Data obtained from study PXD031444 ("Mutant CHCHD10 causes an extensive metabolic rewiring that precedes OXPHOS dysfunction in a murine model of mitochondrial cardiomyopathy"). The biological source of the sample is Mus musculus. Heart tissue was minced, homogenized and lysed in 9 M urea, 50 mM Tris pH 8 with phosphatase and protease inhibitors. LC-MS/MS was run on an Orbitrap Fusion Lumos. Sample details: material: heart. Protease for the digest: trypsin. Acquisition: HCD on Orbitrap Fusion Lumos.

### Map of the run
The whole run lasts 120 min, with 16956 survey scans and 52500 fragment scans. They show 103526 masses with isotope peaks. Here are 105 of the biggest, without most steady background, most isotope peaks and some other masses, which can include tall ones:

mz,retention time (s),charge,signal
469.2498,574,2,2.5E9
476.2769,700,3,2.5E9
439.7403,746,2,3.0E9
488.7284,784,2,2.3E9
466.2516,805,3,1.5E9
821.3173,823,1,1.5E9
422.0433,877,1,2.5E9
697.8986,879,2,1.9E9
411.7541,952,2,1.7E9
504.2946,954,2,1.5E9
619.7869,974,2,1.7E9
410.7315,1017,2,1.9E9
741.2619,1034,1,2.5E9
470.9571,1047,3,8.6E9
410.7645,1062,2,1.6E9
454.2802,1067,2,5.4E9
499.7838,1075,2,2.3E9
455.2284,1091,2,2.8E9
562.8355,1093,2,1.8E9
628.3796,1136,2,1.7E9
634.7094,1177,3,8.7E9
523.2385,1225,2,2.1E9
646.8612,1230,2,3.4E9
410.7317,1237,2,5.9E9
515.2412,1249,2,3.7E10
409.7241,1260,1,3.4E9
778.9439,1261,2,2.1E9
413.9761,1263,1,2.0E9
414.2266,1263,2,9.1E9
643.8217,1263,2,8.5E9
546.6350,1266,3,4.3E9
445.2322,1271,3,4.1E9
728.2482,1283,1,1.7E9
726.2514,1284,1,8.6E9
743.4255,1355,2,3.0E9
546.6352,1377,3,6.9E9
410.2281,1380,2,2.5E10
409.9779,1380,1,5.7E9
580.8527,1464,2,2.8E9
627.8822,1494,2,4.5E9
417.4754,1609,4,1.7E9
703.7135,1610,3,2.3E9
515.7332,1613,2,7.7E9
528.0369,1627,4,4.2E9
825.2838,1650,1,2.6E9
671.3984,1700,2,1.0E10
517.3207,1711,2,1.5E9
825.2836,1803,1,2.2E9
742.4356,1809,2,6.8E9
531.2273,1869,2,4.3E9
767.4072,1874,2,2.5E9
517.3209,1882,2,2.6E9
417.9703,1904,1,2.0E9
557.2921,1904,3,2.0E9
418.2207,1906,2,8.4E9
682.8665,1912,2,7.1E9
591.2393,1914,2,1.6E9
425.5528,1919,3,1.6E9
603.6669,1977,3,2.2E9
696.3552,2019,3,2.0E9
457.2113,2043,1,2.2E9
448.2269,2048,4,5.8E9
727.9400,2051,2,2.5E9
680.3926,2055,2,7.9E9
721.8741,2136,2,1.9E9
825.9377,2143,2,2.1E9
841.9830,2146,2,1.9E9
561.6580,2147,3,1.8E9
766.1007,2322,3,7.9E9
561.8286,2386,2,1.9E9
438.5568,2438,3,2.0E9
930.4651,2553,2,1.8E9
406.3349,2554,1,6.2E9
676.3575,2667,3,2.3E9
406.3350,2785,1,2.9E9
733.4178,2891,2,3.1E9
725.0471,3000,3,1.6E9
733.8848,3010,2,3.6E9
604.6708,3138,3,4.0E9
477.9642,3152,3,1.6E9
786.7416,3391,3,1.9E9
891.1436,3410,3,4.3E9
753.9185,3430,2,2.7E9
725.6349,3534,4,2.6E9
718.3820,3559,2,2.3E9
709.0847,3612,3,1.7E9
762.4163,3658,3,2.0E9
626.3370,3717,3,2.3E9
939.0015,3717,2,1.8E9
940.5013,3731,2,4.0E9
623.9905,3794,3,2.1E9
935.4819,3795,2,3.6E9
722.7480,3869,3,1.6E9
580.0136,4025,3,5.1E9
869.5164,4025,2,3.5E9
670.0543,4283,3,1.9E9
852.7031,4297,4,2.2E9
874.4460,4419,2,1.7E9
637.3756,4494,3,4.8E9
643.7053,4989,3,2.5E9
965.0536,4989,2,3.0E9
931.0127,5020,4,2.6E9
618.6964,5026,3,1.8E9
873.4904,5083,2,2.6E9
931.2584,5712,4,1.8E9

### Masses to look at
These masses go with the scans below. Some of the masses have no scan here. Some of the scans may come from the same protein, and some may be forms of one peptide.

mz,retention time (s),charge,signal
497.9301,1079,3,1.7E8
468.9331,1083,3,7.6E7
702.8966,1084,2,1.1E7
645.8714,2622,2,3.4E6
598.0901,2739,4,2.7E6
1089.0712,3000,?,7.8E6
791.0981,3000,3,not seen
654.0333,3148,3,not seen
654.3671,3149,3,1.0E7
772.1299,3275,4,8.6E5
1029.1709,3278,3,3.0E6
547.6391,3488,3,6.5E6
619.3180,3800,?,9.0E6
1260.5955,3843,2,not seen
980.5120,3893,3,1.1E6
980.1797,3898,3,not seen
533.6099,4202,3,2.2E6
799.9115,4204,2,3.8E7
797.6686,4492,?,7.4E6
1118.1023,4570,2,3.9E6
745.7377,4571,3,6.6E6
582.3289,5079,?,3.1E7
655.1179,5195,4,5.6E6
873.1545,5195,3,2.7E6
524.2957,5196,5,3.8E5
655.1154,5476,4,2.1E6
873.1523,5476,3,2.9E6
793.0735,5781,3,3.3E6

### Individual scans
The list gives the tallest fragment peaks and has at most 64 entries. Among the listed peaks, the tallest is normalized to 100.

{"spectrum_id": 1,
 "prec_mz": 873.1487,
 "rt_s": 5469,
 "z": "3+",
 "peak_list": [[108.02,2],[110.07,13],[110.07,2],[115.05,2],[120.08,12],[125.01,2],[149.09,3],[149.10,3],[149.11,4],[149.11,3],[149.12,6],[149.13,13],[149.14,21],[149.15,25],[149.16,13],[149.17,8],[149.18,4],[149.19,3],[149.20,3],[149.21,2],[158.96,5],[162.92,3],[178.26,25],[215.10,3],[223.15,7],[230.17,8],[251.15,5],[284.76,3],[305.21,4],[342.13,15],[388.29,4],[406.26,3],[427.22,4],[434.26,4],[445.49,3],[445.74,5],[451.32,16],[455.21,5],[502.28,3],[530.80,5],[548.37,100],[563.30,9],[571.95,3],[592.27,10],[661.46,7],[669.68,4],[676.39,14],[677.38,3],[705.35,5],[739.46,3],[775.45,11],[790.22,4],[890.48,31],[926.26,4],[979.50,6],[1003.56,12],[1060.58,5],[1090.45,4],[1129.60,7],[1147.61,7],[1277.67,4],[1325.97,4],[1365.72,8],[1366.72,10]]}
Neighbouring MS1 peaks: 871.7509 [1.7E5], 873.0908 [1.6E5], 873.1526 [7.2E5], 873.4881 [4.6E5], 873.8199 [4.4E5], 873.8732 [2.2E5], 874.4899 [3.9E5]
What it could be: {"(+304.21)-EEIVDIGSFAPEDIHIPK(+304.21)": "99%"}
Source protein: Succinyl-CoA:3-ketoacid coenzyme A transferase 1, mitochondrial (Oxct1, Q9D0K2)
Labelled peaks: 110.07 Imm-H; 120.08 Imm-F; 215.10 int(VD); 223.15 int(IH-CO); 251.15 int(IH); 305.21 cleaved tag; 342.13 int(PED); 406.26 a1; 434.26 b1; 451.32 y1; 455.21 int(PEDI); 548.37 y2; 563.30 b2; 592.27 int(PEDIH); 661.46 y3; 676.39 b3; 775.45 b4; 890.48 b5; 1003.56 b6; 1060.58 b7; 1129.60 b8-H2O; 1147.61 b8; 1365.72 b10; 1366.72 b10 M+1

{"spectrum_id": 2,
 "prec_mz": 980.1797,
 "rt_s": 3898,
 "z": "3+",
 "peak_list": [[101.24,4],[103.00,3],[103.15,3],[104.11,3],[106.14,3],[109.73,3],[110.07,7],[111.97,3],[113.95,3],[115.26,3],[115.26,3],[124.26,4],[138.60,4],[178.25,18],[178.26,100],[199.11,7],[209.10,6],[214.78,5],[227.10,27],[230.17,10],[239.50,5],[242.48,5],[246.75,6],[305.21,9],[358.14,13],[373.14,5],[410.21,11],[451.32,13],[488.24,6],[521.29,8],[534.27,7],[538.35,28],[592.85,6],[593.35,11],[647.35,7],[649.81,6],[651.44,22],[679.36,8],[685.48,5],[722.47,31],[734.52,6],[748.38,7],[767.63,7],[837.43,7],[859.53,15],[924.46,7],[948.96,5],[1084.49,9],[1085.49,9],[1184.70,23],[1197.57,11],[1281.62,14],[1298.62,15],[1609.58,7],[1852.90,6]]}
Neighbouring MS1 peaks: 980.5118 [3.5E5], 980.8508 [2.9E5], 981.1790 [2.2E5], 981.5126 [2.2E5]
What it could be: {"(+304.21)-DTASSASC(+57.02)LTPEMVPEVHAISK(+304.21)": "99%"}
Source protein: D-glutamate cyclase, mitochondrial (Dglucy, Q8BH86)
Labelled peaks: 110.07 Imm-H; 305.21 cleaved tag; 358.14 int(PEM); 451.32 y1; 521.29 b2; 534.27 int(PEVHA); 538.35 y2; 592.85 y8²⁺; 647.35 int(PEVHAI); 651.44 y3; 679.36 b4; 722.47 y4; 748.38 b5-H2O; 837.43 b6; 859.53 y5; 924.46 b7; 1084.49 b8; 1085.49 b8 M+1; 1184.70 y8; 1197.57 b9; 1298.62 b10

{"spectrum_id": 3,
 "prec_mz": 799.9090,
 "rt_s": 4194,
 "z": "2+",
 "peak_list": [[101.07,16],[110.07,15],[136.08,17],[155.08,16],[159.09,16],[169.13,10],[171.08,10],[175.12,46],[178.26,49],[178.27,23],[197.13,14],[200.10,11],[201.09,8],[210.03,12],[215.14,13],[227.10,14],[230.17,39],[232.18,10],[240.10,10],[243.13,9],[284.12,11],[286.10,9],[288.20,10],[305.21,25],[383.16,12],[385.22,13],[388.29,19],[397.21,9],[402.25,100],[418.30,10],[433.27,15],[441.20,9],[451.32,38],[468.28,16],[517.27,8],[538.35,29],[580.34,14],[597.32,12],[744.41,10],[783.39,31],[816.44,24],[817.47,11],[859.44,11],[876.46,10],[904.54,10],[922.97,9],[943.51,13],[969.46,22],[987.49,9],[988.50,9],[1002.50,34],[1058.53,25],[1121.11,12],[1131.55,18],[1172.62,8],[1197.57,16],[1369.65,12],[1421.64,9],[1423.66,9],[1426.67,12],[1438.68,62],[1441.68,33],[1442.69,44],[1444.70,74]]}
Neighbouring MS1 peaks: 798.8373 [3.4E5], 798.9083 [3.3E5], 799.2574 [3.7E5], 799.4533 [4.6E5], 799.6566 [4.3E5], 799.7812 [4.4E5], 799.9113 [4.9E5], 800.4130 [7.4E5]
What it could be: {"(+304.21)-YEGEWLDNLR": "99%"}
Source protein: Junctophilin-2 (Jph2, Q9ET78)
Labelled peaks: 136.08 Imm-Y; 159.09 Imm-W; 175.12 y1; 288.20 y2; 305.21 cleaved tag; 385.22 y3-NH3; 402.25 y3; 468.28 b1; 517.27 y4; 597.32 b2; 783.39 b4; 816.44 y6; 969.46 b5; 1002.50 y8; 1131.55 y9; 1197.57 b7

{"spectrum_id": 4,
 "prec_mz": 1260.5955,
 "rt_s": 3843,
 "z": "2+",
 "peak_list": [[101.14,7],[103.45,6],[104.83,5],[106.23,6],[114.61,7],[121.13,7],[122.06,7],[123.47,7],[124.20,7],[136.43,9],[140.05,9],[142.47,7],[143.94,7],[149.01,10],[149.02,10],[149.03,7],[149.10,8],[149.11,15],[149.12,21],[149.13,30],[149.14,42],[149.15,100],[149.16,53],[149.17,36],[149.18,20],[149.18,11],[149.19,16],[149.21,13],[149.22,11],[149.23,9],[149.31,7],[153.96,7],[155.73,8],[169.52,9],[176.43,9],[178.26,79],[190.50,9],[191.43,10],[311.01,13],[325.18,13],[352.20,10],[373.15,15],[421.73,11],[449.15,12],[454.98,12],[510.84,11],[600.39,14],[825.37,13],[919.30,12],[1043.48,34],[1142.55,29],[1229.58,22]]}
What it could be: {"(+304.21)-STGC(+57.02)DFAVSPNLM(+15.99)PM(+15.99)QQIST": "60%"}
Source protein: Succinyl-CoA:3-ketoacid coenzyme A transferase 1, mitochondrial (Oxct1, Q9D0K2), if the peptide is right
Labelled peaks: 825.37 b5; 1043.48 b7; 1142.55 b8; 1229.58 b9

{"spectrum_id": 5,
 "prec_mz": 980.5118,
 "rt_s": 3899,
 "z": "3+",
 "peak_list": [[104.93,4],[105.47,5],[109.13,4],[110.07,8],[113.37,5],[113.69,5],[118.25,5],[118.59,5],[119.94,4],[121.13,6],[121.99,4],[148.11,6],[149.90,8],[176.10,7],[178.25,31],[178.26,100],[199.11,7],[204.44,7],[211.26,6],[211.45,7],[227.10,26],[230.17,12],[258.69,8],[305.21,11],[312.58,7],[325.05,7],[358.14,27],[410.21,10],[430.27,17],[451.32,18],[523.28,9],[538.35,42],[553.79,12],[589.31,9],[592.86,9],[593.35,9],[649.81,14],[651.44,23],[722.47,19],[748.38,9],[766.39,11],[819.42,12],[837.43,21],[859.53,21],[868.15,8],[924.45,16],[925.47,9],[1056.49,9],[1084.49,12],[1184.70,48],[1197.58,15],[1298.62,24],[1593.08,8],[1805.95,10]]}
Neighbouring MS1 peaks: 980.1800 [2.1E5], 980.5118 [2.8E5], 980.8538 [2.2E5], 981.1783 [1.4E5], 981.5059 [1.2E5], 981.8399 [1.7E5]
What it could be: {"(+304.21)-DTASSASC(+57.02)LTPEMVPEVHAISK(+304.21) with an M+1 precursor": "99%"}
Source protein: D-glutamate cyclase, mitochondrial (Dglucy, Q8BH86)
Labelled peaks: 110.07 Imm-H; 199.11 int(TP); 227.10 int(PE); 305.21 cleaved tag; 358.14 int(PEM); 430.27 y5²⁺; 451.32 y1; 538.35 y2; 592.86 y8²⁺; 651.44 y3; 722.47 y4; 748.38 b5-H2O; 766.39 b5; 819.42 b6-H2O; 837.43 b6; 859.53 y5; 924.45 b7; 1084.49 b8; 1184.70 y8; 1197.58 b9; 1298.62 b10

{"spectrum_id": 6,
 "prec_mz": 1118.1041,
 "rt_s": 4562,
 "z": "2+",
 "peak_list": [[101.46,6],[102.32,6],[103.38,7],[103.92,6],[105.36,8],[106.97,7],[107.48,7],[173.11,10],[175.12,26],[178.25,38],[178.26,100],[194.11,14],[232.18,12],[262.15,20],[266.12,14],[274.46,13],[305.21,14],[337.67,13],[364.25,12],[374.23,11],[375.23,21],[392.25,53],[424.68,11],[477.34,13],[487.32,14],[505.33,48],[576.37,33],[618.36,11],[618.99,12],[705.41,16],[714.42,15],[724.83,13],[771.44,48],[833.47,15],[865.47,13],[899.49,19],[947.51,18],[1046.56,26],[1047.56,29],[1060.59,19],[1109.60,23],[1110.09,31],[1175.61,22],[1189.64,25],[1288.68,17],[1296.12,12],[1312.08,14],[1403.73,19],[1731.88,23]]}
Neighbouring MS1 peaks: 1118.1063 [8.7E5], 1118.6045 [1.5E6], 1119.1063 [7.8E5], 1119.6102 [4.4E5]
What it could be: {"(+304.21)-SLAEQNLEFQGPLEISR": "99%"}
Source protein: Vacuolar protein sorting-associated protein 37C (Vps37c, Q8R105)
Labelled peaks: 175.12 y1; 262.15 y2; 305.21 cleaved tag; 364.25 a1; 375.23 y3; 392.25 b1; 477.34 a2; 487.32 b2-H2O; 505.33 b2; 576.37 b3; 705.41 b4; 714.42 y6; 771.44 y7; 833.47 b5; 899.49 y8; 947.51 b6; 1046.56 y9; 1047.56 y9 M+1; 1060.59 b7; 1109.60 precursor-NH3²⁺; 1175.61 y10; 1189.64 b8; 1288.68 y11

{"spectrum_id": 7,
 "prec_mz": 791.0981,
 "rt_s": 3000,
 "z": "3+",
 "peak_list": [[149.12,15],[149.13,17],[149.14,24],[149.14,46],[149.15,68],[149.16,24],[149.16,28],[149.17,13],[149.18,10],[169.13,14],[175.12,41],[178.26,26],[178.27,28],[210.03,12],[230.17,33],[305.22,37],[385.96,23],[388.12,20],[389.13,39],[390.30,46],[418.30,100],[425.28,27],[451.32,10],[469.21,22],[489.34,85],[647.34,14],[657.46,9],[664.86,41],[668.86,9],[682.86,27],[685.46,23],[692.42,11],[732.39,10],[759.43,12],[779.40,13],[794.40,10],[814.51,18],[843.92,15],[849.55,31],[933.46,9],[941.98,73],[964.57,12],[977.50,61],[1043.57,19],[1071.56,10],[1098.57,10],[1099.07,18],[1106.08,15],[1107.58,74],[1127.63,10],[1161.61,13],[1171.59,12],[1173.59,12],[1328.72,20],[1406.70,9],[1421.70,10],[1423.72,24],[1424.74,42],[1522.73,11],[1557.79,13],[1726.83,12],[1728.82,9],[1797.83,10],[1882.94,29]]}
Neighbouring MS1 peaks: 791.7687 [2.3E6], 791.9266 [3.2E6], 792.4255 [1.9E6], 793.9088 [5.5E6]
What it could be: {"(+304.21)-IAPVENDNSYDELK(+304.21)R": "99%"}
Source protein: Proteasome activator complex subunit 4 (Psme4, Q5SSW2)
Labelled peaks: 175.12 y1; 305.22 cleaved tag; 390.30 a1; 418.30 b1; 425.28 y4²⁺; 489.34 b2; 657.46 a4; 664.86 y8²⁺; 685.46 b4; 779.40 y10²⁺; 814.51 b5; 843.92 y11²⁺; 849.55 y4; 933.46 y13-NH3²⁺; 941.98 y13²⁺; 964.57 y5; 977.50 y14²⁺; 1043.57 b7; 1127.63 y6; 1328.72 y8; 1522.73 b11; 1557.79 y10; 1882.94 y13

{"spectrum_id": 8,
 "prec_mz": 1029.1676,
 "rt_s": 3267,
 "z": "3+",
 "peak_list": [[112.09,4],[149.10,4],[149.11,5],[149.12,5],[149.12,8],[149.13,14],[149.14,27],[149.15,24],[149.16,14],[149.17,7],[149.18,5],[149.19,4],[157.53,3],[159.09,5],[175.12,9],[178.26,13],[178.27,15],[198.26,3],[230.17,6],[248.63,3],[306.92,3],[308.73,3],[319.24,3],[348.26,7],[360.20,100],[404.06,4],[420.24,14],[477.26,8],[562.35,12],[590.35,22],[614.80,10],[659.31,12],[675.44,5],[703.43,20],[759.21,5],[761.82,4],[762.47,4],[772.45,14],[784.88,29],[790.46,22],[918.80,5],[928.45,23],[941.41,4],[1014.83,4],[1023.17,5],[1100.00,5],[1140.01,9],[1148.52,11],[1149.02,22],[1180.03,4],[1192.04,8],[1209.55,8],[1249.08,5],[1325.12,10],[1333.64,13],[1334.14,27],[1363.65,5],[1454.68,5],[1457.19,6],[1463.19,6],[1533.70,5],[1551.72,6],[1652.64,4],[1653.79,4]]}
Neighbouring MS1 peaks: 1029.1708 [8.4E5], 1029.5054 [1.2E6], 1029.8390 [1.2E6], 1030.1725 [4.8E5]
What it could be: {"(+304.21)-DGLLSPGSWNGEPGGEGSRPATPSDGAGR": "90%"}
Source protein: Junctophilin-2 (Jph2, Q9ET78)
Labelled peaks: 112.09 Imm-R-NH3; 159.09 Imm-W; 175.12 y1; 360.20 y4; 420.24 b1; 477.26 b2; 562.35 a3; 590.35 b3; 614.80 y13²⁺; 659.31 y7; 675.44 a4; 703.43 b4; 762.47 a5; 772.45 b5-H2O; 784.88 y17²⁺; 790.46 b5; 928.45 y10; 1023.17 precursor-H2O³⁺; 1100.00 y23²⁺; 1140.01 y24-NH3²⁺; 1148.52 y24²⁺; 1149.02 y24²⁺ M+1; 1192.04 y25²⁺; 1325.12 y28-NH3²⁺; 1333.64 y28²⁺; 1334.14 y28²⁺ M+1; 1363.65 b25²⁺; 1551.72 y17-NH3

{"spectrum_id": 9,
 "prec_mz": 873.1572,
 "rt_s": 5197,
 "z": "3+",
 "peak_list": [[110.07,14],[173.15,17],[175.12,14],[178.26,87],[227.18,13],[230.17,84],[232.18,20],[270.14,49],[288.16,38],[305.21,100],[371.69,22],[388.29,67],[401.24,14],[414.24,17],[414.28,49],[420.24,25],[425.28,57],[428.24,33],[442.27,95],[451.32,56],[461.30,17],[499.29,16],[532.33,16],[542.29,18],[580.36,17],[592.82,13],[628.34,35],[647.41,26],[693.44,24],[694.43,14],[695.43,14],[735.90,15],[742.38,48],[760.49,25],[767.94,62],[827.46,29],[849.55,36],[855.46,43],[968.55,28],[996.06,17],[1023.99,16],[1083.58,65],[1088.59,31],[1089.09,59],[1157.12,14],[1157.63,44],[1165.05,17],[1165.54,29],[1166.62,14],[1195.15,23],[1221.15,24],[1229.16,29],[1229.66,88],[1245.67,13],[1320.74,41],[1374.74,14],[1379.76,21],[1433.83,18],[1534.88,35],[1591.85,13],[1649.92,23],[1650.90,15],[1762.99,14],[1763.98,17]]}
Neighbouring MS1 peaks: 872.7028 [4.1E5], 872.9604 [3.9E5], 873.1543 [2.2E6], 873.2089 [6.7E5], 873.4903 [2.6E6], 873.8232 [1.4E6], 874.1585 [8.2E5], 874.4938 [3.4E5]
What it could be: {"(+304.21)-HGENIIDTLGAEVDRLEK(+304.21)": "99%"}
Source protein: Proton-coupled zinc antiporter SLC30A9, mitochondrial (Slc30a9, Q5IRJ6)
Labelled peaks: 110.07 Imm-H; 227.18 int(II); 305.21 cleaved tag; 371.69 b4²⁺; 414.28 a1; 425.28 y4²⁺; 428.24 b5²⁺; 442.27 b1; 451.32 y1; 499.29 b2; 532.33 y6²⁺; 542.29 b7²⁺; 580.36 y2; 592.82 b8²⁺; 628.34 b3; 693.44 y3; 742.38 b4; 767.94 y11²⁺; 849.55 y4; 855.46 b5; 968.55 b6; 1083.58 b7; 1088.59 y17²⁺; 1089.09 y17²⁺ M+1; 1166.62 b8-H2O; 1320.74 y9; 1433.83 y10; 1534.88 y11; 1762.99 y13; 1763.98 y13 M+1

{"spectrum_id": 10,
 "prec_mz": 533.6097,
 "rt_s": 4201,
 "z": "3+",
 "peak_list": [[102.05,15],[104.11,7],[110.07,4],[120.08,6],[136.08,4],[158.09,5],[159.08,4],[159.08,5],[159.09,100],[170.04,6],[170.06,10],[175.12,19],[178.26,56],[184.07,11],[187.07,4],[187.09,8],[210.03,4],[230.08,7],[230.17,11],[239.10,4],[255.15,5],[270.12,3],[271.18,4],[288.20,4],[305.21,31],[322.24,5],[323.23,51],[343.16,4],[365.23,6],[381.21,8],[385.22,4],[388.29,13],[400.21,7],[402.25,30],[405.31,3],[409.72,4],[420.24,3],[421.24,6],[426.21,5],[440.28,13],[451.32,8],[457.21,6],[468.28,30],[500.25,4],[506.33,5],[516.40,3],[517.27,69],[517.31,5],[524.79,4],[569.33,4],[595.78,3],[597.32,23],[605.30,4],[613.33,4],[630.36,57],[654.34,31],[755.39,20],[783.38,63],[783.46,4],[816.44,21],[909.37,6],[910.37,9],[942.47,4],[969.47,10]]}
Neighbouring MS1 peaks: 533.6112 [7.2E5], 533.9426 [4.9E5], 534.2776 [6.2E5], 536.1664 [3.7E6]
Same neutral mass as scan 3, at another charge and at about the same time. Shared peaks include that scan's b2, b4, b5, y1, y2, y3, y4 and y6.
What it could be: {"(+304.21)-YEGEWLDNLR": "99%"}
Source protein: Junctophilin-2 (Jph2, Q9ET78)
Labelled peaks: 102.05 Imm-E; 136.08 Imm-Y; 158.09 y1-NH3; 159.08 int(EG-CO); 159.09 Imm-W; 175.12 y1; 187.07 int(EG); 230.08 int(DN); 271.18 y2-NH3; 288.20 y2; 305.21 cleaved tag; 343.16 int(LDN); 385.22 y3-NH3; 400.21 y6-NH3²⁺; 402.25 y3; 440.28 a1; 468.28 b1; 500.25 y4-NH3; 517.27 y4; 569.33 a2; 597.32 b2; 613.33 y5-NH3; 630.36 y5; 654.34 b3; 755.39 a4; 783.38 b4; 816.44 y6; 969.47 b5

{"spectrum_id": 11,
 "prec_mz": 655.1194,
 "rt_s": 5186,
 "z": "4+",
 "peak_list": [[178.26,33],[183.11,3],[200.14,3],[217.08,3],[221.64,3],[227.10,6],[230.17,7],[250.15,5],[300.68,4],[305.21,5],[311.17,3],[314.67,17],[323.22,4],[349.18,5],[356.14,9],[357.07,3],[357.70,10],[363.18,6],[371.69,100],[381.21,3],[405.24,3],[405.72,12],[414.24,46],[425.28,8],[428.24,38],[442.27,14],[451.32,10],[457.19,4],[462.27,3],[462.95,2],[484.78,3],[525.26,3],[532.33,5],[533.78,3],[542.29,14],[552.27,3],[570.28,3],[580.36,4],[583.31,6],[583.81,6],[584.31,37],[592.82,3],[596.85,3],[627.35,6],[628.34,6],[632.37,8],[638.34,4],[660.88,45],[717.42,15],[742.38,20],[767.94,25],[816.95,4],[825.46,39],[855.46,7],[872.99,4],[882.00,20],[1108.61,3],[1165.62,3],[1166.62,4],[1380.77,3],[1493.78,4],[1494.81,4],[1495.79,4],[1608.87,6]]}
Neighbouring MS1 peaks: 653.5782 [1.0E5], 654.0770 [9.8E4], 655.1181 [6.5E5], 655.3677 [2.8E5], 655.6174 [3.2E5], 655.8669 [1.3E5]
The same neutral mass as scan 9, at another charge and at about the same time. The peaks in common include scan 9's b5²⁺, b7²⁺, b8²⁺, y1, y2, y4²⁺, y6²⁺ and y11²⁺.
What it could be: {"(+304.21)-HGENIIDTLGAEVDRLEK(+304.21)": "99%"}
Source protein: Proton-coupled zinc antiporter SLC30A9, mitochondrial (Slc30a9, Q5IRJ6)
Labelled peaks: 217.08 int(DT); 221.64 b1²⁺; 250.15 b2²⁺; 305.21 cleaved tag; 314.67 b3²⁺; 363.18 b4-NH3²⁺; 371.69 b4²⁺; 425.28 y4²⁺; 428.24 b5²⁺; 442.27 b1; 451.32 y1; 484.78 b6²⁺; 532.33 y6²⁺; 533.78 b7-NH3²⁺; 542.29 b7²⁺; 580.36 y2; 583.81 b8-H2O²⁺; 584.31 b8-NH3²⁺; 592.82 b8²⁺; 596.85 y7²⁺; 628.34 b3; 632.37 y8²⁺; 660.88 y9²⁺; 717.42 y10²⁺; 742.38 b4; 767.94 y11²⁺; 825.46 y12²⁺; 855.46 b5; 872.99 y13-H2O²⁺; 882.00 y13²⁺; 1166.62 b8-H2O

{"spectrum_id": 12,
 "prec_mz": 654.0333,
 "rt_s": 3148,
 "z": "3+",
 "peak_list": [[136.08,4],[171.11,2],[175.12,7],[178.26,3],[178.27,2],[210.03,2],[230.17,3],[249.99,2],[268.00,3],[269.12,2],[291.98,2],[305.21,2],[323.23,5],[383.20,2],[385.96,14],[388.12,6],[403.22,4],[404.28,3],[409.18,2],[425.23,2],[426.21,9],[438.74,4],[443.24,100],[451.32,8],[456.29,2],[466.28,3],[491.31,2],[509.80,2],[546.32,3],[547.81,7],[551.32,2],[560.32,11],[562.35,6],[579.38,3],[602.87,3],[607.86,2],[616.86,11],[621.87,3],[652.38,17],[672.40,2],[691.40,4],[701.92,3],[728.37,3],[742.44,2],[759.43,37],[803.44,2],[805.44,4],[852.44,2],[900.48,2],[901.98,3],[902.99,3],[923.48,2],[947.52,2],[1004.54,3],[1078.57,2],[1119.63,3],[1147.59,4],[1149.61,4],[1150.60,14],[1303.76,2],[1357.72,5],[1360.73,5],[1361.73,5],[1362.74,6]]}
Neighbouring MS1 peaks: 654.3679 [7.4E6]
What it could be: {"(+304.21)-VRELESTIAVDPGNR": "99%"}
Source protein: D-glutamate cyclase, mitochondrial (Dglucy, Q8BH86)
Labelled peaks: 171.11 int(AV); 175.12 y1; 269.12 int(PGN); 305.21 cleaved tag; 404.28 b1; 425.23 y4-H2O; 426.21 y4-NH3; 443.24 y4; 466.28 b5²⁺; 509.80 b6²⁺; 551.32 b7-H2O²⁺; 560.32 b7²⁺; 607.86 b8-H2O²⁺; 616.86 b8²⁺; 652.38 b9²⁺; 672.40 b3-NH3; 701.92 b10²⁺; 728.37 y7; 759.43 b11²⁺; 1119.63 b7; 1303.76 b9

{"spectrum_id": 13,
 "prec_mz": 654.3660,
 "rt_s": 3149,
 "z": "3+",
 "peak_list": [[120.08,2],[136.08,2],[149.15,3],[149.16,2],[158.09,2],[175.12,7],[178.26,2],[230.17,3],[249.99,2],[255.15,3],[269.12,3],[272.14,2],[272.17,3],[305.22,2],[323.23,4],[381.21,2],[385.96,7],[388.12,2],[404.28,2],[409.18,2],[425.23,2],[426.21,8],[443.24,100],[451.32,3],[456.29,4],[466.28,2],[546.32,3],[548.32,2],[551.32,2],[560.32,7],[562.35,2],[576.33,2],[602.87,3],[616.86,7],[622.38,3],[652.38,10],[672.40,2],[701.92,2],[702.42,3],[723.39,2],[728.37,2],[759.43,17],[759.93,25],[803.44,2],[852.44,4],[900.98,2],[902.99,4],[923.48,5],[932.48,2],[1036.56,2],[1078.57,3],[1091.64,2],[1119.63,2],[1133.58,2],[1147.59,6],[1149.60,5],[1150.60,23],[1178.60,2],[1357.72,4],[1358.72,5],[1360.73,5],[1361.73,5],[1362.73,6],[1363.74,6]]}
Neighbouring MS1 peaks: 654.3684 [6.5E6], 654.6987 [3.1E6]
What it could be: {"(+304.21)-VRELESTIAVDPGNR with an M+1 precursor": "99%"}
Source protein: D-glutamate cyclase, mitochondrial (Dglucy, Q8BH86)
Labelled peaks: 158.09 y1-NH3; 175.12 y1; 269.12 int(PGN); 272.14 y2-NH3; 305.22 cleaved tag; 404.28 b1; 425.23 y4-H2O; 426.21 y4-NH3; 443.24 y4; 466.28 b5²⁺; 551.32 b7-H2O²⁺; 560.32 b7²⁺; 616.86 b8²⁺; 652.38 b9²⁺; 672.40 b3-NH3; 701.92 b10²⁺; 702.42 b10²⁺ M+1; 728.37 y7; 759.43 b11²⁺; 759.93 b11²⁺ M+1; 1091.64 a7; 1119.63 b7

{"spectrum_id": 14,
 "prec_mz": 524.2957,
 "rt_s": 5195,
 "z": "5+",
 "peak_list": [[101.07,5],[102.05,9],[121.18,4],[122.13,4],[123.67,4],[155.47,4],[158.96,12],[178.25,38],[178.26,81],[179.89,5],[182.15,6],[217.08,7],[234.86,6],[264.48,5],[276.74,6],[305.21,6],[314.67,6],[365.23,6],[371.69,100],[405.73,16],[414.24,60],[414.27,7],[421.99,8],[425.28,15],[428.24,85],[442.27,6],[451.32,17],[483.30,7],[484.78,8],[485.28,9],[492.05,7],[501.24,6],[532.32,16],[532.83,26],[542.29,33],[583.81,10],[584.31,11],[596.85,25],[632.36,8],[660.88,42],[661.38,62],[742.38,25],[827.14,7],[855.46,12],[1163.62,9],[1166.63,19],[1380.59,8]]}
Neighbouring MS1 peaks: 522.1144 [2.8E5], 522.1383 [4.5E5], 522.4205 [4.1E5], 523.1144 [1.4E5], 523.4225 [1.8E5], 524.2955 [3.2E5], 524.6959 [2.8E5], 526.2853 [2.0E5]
The same neutral mass as scan 11, in a different charge state and at about the same time. Recurring here: scan 11's b6²⁺, b7²⁺, y1, y4²⁺, y6²⁺, y7²⁺, y8²⁺ and y9²⁺.
What it could be: {"(+304.21)-HGENIIDTLGAEVDRLEK(+304.21)": "99%"}
Source protein: Proton-coupled zinc antiporter SLC30A9, mitochondrial (Slc30a9, Q5IRJ6)
Labelled peaks: 102.05 Imm-E; 217.08 int(DT); 305.21 cleaved tag; 314.67 b3²⁺; 371.69 b4²⁺; 425.28 y4²⁺; 428.24 b5²⁺; 442.27 b1; 451.32 y1; 484.78 b6²⁺; 532.32 y6²⁺; 542.29 b7²⁺; 583.81 b8-H2O²⁺; 584.31 b8-H2O²⁺ M+1; 596.85 y7²⁺; 632.36 y8²⁺; 660.88 y9²⁺; 661.38 y9²⁺ M+1; 742.38 b4; 855.46 b5

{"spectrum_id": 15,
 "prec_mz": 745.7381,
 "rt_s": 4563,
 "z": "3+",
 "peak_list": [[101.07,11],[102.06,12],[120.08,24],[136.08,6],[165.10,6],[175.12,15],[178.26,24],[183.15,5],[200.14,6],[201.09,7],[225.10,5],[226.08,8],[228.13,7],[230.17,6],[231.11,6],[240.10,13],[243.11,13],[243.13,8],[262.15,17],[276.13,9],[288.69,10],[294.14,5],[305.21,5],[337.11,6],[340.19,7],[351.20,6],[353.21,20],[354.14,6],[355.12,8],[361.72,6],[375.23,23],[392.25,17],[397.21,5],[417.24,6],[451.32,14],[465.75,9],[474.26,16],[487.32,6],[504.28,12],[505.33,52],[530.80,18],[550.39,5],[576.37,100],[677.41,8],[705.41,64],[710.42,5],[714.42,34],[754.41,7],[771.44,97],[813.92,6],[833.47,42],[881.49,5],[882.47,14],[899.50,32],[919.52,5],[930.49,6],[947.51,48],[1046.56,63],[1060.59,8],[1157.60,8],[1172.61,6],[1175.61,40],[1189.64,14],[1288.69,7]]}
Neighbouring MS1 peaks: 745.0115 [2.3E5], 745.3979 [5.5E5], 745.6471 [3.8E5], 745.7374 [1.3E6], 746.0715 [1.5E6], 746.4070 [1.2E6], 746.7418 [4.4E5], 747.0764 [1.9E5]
Same neutral mass as scan 6, in a different charge state and at about the same time. Recurring here: scan 6's y2, y3, y6, y7, y8, y9, y10 and y11.
What it could be: {"(+304.21)-SLAEQNLEFQGPLEISR": "99%"}
Source protein: Vacuolar protein sorting-associated protein 37C (Vps37c, Q8R105)
Labelled peaks: 101.07 Imm-Q; 102.06 Imm-E; 120.08 Imm-F; 175.12 y1; 200.14 int(NL-CO); 201.09 int(AE); 228.13 int(NL); 243.11 int(QN); 243.13 int(LE); 262.15 y2; 276.13 int(FQ); 305.21 cleaved tag; 340.19 int(PLE); 375.23 y3; 392.25 b1; 397.21 int(GPLE); 487.32 b2-H2O; 504.28 y4; 505.33 b2; 576.37 b3; 677.41 a4; 705.41 b4; 714.42 y6; 754.41 y7-NH3; 771.44 y7; 833.47 b5; 881.49 y8-H2O; 882.47 y8-NH3; 899.50 y8; 919.52 a6; 930.49 b6-NH3; 947.51 b6; 1046.56 y9; 1060.59 b7; 1157.60 y10-H2O; 1172.61 b8-NH3; 1175.61 y10; 1189.64 b8; 1288.69 y11

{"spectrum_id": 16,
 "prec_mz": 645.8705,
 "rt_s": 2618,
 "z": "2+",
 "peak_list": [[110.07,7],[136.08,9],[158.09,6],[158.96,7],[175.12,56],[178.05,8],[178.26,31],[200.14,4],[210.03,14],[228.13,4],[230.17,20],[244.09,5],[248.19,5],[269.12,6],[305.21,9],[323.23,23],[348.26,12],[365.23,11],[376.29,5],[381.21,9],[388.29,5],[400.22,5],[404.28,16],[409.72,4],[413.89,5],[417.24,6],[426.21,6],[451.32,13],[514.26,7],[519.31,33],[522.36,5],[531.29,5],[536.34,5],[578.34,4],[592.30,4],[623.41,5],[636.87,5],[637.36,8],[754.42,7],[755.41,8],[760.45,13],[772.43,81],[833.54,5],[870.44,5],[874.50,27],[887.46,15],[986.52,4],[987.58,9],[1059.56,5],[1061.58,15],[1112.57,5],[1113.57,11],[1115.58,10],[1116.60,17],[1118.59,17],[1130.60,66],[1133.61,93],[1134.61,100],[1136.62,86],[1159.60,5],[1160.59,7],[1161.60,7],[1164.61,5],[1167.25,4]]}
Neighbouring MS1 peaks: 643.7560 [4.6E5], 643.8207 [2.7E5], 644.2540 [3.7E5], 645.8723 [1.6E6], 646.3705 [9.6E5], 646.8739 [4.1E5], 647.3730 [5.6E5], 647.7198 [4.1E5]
What it could be: {"(+304.21)-VDQLNLER": "99%"}
Source protein: Phosphatidylinositol 3,4,5-trisphosphate 5-phosphatase 2 (Inppl1, Q6P549)
Labelled peaks: 158.09 y1-NH3; 175.12 y1; 305.21 cleaved tag; 376.29 a1; 400.22 y3-NH3; 404.28 b1; 417.24 y3; 514.26 y4-NH3; 519.31 b2; 531.29 y4; 636.87 precursor-H2O²⁺; 637.36 precursor-NH3²⁺; 754.42 y6-H2O; 755.41 y6-NH3; 760.45 b4; 772.43 y6; 870.44 y7-NH3; 874.50 b5; 887.46 y7; 987.58 b6

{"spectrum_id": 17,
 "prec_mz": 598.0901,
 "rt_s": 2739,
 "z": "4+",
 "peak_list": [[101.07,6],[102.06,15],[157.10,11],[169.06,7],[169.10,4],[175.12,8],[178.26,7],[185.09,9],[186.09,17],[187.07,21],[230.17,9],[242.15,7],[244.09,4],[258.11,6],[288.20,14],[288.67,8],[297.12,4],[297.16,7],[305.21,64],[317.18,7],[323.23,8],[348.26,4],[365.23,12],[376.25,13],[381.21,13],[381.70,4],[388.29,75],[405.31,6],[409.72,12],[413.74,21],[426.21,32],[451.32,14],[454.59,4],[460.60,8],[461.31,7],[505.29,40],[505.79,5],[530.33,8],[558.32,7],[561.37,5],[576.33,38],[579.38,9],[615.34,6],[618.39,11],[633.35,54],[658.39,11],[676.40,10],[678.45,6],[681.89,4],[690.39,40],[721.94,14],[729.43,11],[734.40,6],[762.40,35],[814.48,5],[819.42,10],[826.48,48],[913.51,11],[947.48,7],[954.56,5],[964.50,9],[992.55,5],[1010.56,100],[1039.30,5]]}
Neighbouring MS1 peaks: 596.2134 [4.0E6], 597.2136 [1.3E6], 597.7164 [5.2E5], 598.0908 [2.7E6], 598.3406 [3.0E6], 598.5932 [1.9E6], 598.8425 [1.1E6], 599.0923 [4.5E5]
What it could be: {"(+304.21)-AEAGEGQK(+304.21)PSPAQLELR": "99%"}
Source protein: Pyridoxal kinase (Pdxk, Q8K183)
Labelled peaks: 101.07 Imm-Q; 102.06 Imm-E; 157.10 int(PS-CO); 169.06 int(GE-H2O); 169.10 int(PA); 175.12 y1; 185.09 int(PS); 186.09 int(GQ); 187.07 int(GE); 242.15 int(QL); 244.09 int(GEG); 258.11 int(EAG); 288.20 y2; 297.16 int(PAQ); 305.21 cleaved tag; 348.26 a1; 376.25 b1; 413.74 y7²⁺; 505.29 b2; 505.79 y9²⁺; 530.33 y4; 558.32 b3-H2O; 561.37 int(QK(+304.21)); 576.33 b3; 615.34 b4-H2O; 618.39 int(GQK(+304.21)); 633.35 b4; 658.39 y5; 690.39 b8²⁺; 721.94 y10²⁺; 729.43 y6; 734.40 a5; 762.40 b5; 814.48 y12²⁺; 819.42 b6; 826.48 y7; 913.51 y8; 947.48 b7; 992.55 y9-H2O; 1010.56 y9

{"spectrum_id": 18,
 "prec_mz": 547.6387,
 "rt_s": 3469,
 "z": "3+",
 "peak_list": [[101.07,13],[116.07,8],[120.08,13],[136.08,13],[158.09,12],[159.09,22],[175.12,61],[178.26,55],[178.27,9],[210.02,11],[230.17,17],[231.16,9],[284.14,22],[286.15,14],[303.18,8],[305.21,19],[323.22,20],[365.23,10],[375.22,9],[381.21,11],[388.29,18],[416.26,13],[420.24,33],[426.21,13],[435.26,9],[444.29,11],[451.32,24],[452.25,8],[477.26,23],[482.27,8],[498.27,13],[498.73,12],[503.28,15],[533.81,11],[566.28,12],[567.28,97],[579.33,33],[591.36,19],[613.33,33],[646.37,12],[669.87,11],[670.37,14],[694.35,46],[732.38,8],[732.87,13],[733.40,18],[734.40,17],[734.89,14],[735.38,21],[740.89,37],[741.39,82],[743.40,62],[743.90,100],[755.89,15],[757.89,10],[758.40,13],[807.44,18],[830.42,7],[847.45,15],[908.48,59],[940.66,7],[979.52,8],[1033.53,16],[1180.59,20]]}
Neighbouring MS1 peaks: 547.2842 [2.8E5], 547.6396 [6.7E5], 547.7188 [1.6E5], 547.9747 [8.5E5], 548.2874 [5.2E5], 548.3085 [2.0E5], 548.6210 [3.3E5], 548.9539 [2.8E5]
What it could be: {"(+304.21)-RFWNSVMIQR": "99%"}
Source protein: Coiled-coil-helix-coiled-coil-helix domain-containing protein 7 (Chchd7, Q8K2Q5)
Labelled peaks: 101.07 Imm-Q; 120.08 Imm-F; 158.09 y1-NH3; 159.09 Imm-W; 175.12 y1; 231.16 b1²⁺; 286.15 y2-NH3; 303.18 y2; 305.21 cleaved tag; 416.26 y3; 498.27 b5²⁺; 591.36 b2-NH3; 613.33 b7²⁺; 646.37 y5; 669.87 b8²⁺; 670.37 b8²⁺ M+1; 733.40 y6; 830.42 y7-NH3; 847.45 y7; 1033.53 y8; 1180.59 y9

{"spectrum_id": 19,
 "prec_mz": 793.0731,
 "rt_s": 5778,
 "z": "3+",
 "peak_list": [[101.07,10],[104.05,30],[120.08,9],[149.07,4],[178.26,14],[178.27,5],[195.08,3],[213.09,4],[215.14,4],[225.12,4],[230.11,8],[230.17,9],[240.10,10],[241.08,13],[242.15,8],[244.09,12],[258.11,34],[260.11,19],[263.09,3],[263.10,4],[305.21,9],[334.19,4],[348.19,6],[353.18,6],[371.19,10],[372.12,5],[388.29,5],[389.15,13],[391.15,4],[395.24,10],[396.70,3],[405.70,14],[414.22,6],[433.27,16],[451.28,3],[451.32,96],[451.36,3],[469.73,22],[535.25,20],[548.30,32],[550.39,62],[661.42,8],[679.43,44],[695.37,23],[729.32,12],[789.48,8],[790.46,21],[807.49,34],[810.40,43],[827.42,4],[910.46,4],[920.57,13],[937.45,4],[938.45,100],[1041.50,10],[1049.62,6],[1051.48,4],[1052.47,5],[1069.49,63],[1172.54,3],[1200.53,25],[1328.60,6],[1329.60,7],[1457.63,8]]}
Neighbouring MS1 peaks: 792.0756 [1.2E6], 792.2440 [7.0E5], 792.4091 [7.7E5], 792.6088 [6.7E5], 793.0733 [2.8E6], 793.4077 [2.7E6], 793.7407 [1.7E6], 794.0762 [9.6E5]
What it could be: {"(+304.21)-QDFDQMMQEIQEVK(+304.21)": "99%"}
Source protein: Proton-coupled zinc antiporter SLC30A9, mitochondrial (Slc30a9, Q5IRJ6)
Labelled peaks: 101.07 Imm-Q; 104.05 Imm-M; 120.08 Imm-F; 230.11 int(QE-CO); 240.10 int(QE-H2O); 242.15 int(IQ); 244.09 int(DQ); 258.11 int(QE); 260.11 int(QM); 263.09 int(MM); 263.10 int(DF); 305.21 cleaved tag; 353.18 int(QEI-H2O); 371.19 int(QEI); 389.15 int(MQE); 391.15 int(QMM); 395.24 y4-H2O²⁺; 433.27 b1; 451.32 y1; 548.30 b2; 550.39 y2; 661.42 y3-H2O; 679.43 y3; 695.37 b3; 789.48 y4-H2O; 790.46 y4-NH3; 807.49 y4; 810.40 b4; 910.46 a5; 920.57 y5; 938.45 b5; 1041.50 a6; 1049.62 y6; 1051.48 b6-H2O; 1052.47 b6-NH3; 1069.49 b6; 1172.54 a7; 1200.53 b7; 1328.60 b8; 1329.60 b8 M+1; 1457.63 b9

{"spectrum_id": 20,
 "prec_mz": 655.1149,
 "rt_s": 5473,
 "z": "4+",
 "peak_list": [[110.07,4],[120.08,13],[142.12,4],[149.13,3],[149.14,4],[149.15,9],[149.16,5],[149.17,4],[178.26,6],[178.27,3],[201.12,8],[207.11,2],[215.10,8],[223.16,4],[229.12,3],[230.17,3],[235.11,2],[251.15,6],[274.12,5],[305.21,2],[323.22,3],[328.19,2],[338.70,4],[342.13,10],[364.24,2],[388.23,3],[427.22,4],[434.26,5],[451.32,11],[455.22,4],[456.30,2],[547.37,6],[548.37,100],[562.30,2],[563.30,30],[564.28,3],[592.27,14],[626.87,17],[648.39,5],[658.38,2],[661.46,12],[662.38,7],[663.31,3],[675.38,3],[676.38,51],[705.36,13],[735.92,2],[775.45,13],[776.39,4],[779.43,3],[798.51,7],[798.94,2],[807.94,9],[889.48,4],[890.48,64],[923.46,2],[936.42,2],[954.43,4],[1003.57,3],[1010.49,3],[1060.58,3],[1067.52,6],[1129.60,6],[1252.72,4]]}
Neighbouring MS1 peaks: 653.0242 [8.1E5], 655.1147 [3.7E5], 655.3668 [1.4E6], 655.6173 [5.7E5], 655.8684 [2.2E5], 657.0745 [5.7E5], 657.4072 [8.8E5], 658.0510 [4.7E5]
Same neutral mass as scan 1, in a different charge state and at about the same time. Recurring here: scan 1's b3, b4, b5, b6, b7, y1, y2 and y3.
What it could be: {"(+304.21)-EEIVDIGSFAPEDIHIPK(+304.21)": "99%"}
Source protein: Succinyl-CoA:3-ketoacid coenzyme A transferase 1, mitochondrial (Oxct1, Q9D0K2)
Labelled peaks: 110.07 Imm-H; 120.08 Imm-F; 201.12 int(DI-CO); 207.11 int(SF-CO); 215.10 int(VD); 223.16 int(IH-CO); 229.12 int(DI); 235.11 int(SF); 251.15 int(IH); 305.21 cleaved tag; 328.19 int(IVD); 342.13 int(PED); 364.24 int(IHI); 434.26 b1; 451.32 y1; 455.22 int(PEDI); 456.30 y5²⁺; 548.37 y2; 563.30 b2; 592.27 int(PEDIH); 626.87 y8²⁺; 648.39 a3; 658.38 b3-H2O; 661.46 y3; 662.38 y9²⁺; 676.38 b3; 705.36 int(PEDIHI); 735.92 y10²⁺; 775.45 b4; 779.43 y11²⁺; 798.51 y4; 798.94 y12-H2O²⁺; 807.94 y12²⁺; 890.48 b5; 1003.57 b6; 1060.58 b7; 1129.60 b8-H2O; 1252.72 y8

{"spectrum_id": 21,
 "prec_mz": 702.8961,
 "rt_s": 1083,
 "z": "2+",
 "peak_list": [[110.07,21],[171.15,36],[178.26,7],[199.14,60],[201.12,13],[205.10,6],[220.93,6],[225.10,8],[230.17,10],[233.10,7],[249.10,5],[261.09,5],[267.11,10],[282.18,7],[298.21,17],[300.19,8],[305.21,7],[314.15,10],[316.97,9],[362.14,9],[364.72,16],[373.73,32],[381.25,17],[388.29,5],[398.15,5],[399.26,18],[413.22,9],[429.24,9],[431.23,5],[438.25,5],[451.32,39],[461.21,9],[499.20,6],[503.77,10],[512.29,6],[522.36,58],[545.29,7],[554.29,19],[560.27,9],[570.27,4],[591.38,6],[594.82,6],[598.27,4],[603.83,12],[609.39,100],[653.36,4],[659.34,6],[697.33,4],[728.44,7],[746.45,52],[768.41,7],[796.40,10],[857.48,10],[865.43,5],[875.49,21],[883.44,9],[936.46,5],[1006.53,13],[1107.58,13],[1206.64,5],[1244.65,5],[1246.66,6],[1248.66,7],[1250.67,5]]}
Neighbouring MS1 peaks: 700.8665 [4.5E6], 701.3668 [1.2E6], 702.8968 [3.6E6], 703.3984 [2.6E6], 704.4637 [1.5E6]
What it could be: {"VVVTMEHSAK(+304.21)": "99%"}
Source protein: Succinyl-CoA:3-ketoacid coenzyme A transferase 1, mitochondrial (Oxct1, Q9D0K2)
Labelled peaks: 110.07 Imm-H; 171.15 a2; 199.14 b2; 201.12 int(VT); 205.10 int(TM-CO); 225.10 int(HS); 233.10 int(TM); 249.10 int(EH-H2O); 261.09 int(ME); 267.11 int(EH); 282.18 int(VVT-H2O); 298.21 b3; 300.19 int(VVT); 305.21 cleaved tag; 362.14 int(TME); 381.25 b4-H2O; 398.15 int(MEH); 399.26 b4; 429.24 y5-H2O²⁺; 431.23 int(VVTM); 438.25 y5²⁺; 451.32 y1; 461.21 int(VTME); 499.20 int(TMEH); 503.77 y6²⁺; 512.29 b5-H2O; 522.36 y2; 545.29 y7-H2O²⁺; 554.29 y7²⁺; 591.38 y3-H2O; 594.82 y8-H2O²⁺; 603.83 y8²⁺; 609.39 y3; 653.36 y9²⁺; 659.34 b6; 728.44 y4-H2O; 746.45 y4; 768.41 a7; 796.40 b7; 857.48 y5-H2O; 865.43 b8-H2O; 875.49 y5; 883.44 b8; 936.46 b9-H2O; 1006.53 y6; 1107.58 y7; 1206.64 y8

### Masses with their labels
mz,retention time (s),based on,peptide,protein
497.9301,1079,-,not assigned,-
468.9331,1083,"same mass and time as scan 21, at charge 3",VVVTMEHSAK(+304.21),Oxct1
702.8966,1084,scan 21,VVVTMEHSAK(+304.21),Oxct1
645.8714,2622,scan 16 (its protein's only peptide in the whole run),(+304.21)-VDQLNLER,Inppl1 (rests on one peptide)
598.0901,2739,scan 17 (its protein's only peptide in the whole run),(+304.21)-AEAGEGQK(+304.21)PSPAQLELR,Pdxk (rests on one peptide)
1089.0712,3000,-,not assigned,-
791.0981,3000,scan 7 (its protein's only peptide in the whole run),(+304.21)-IAPVENDNSYDELK(+304.21)R,Psme4 (rests on one peptide)
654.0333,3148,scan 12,(+304.21)-VRELESTIAVDPGNR,Dglucy
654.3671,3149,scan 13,(+304.21)-VRELESTIAVDPGNR with an M+1 precursor,Dglucy
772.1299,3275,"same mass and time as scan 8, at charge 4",(+304.21)-DGLLSPGSWNGEPGGEGSRPATPSDGAGR,Jph2
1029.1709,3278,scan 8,(+304.21)-DGLLSPGSWNGEPGGEGSRPATPSDGAGR,Jph2
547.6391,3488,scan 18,(+304.21)-RFWNSVMIQR,Chchd7
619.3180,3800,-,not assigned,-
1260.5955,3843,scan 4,(+304.21)-STGC(+57.02)DFAVSPNLM(+15.99)PM(+15.99)QQIST (uncertain),"Oxct1, if the peptide is right"
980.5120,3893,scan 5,(+304.21)-DTASSASC(+57.02)LTPEMVPEVHAISK(+304.21) with an M+1 precursor,Dglucy
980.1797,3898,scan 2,(+304.21)-DTASSASC(+57.02)LTPEMVPEVHAISK(+304.21),Dglucy
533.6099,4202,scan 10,(+304.21)-YEGEWLDNLR,Jph2
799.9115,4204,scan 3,(+304.21)-YEGEWLDNLR,Jph2
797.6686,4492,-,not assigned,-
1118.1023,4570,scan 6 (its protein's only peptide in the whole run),(+304.21)-SLAEQNLEFQGPLEISR,Vps37c (rests on one peptide)
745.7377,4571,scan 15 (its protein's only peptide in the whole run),(+304.21)-SLAEQNLEFQGPLEISR,Vps37c (rests on one peptide)
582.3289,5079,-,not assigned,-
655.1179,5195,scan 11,(+304.21)-HGENIIDTLGAEVDRLEK(+304.21),Slc30a9
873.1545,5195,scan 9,(+304.21)-HGENIIDTLGAEVDRLEK(+304.21),Slc30a9
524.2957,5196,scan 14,(+304.21)-HGENIIDTLGAEVDRLEK(+304.21),Slc30a9
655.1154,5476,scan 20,(+304.21)-EEIVDIGSFAPEDIHIPK(+304.21),Oxct1
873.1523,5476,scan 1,(+304.21)-EEIVDIGSFAPEDIHIPK(+304.21),Oxct1
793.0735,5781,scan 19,(+304.21)-QDFDQMMQEIQEVK(+304.21),Slc30a9

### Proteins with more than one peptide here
- Scans 1, 20 and 21: 2 peptides of Succinyl-CoA:3-ketoacid coenzyme A transferase 1, mitochondrial (Oxct1, Q9D0K2). These scans cover residues 246-263 and 437-446 of its 520 residues. Scan 4 may belong here too.
- Scans 2, 5, 12 and 13: 2 peptides of D-glutamate cyclase, mitochondrial (Dglucy, Q8BH86). These scans cover residues 259-280 and 296-310 of its 617 residues.
- Scans 3, 8 and 10: 2 peptides of Junctophilin-2 (Jph2, Q9ET78). These scans cover residues 308-317 and 497-525 of its 696 residues.
- Scans 9, 11, 14 and 19: 2 peptides of Proton-coupled zinc antiporter SLC30A9, mitochondrial (Slc30a9, Q5IRJ6). These scans cover residues 508-521 and 533-550 of its 567 residues.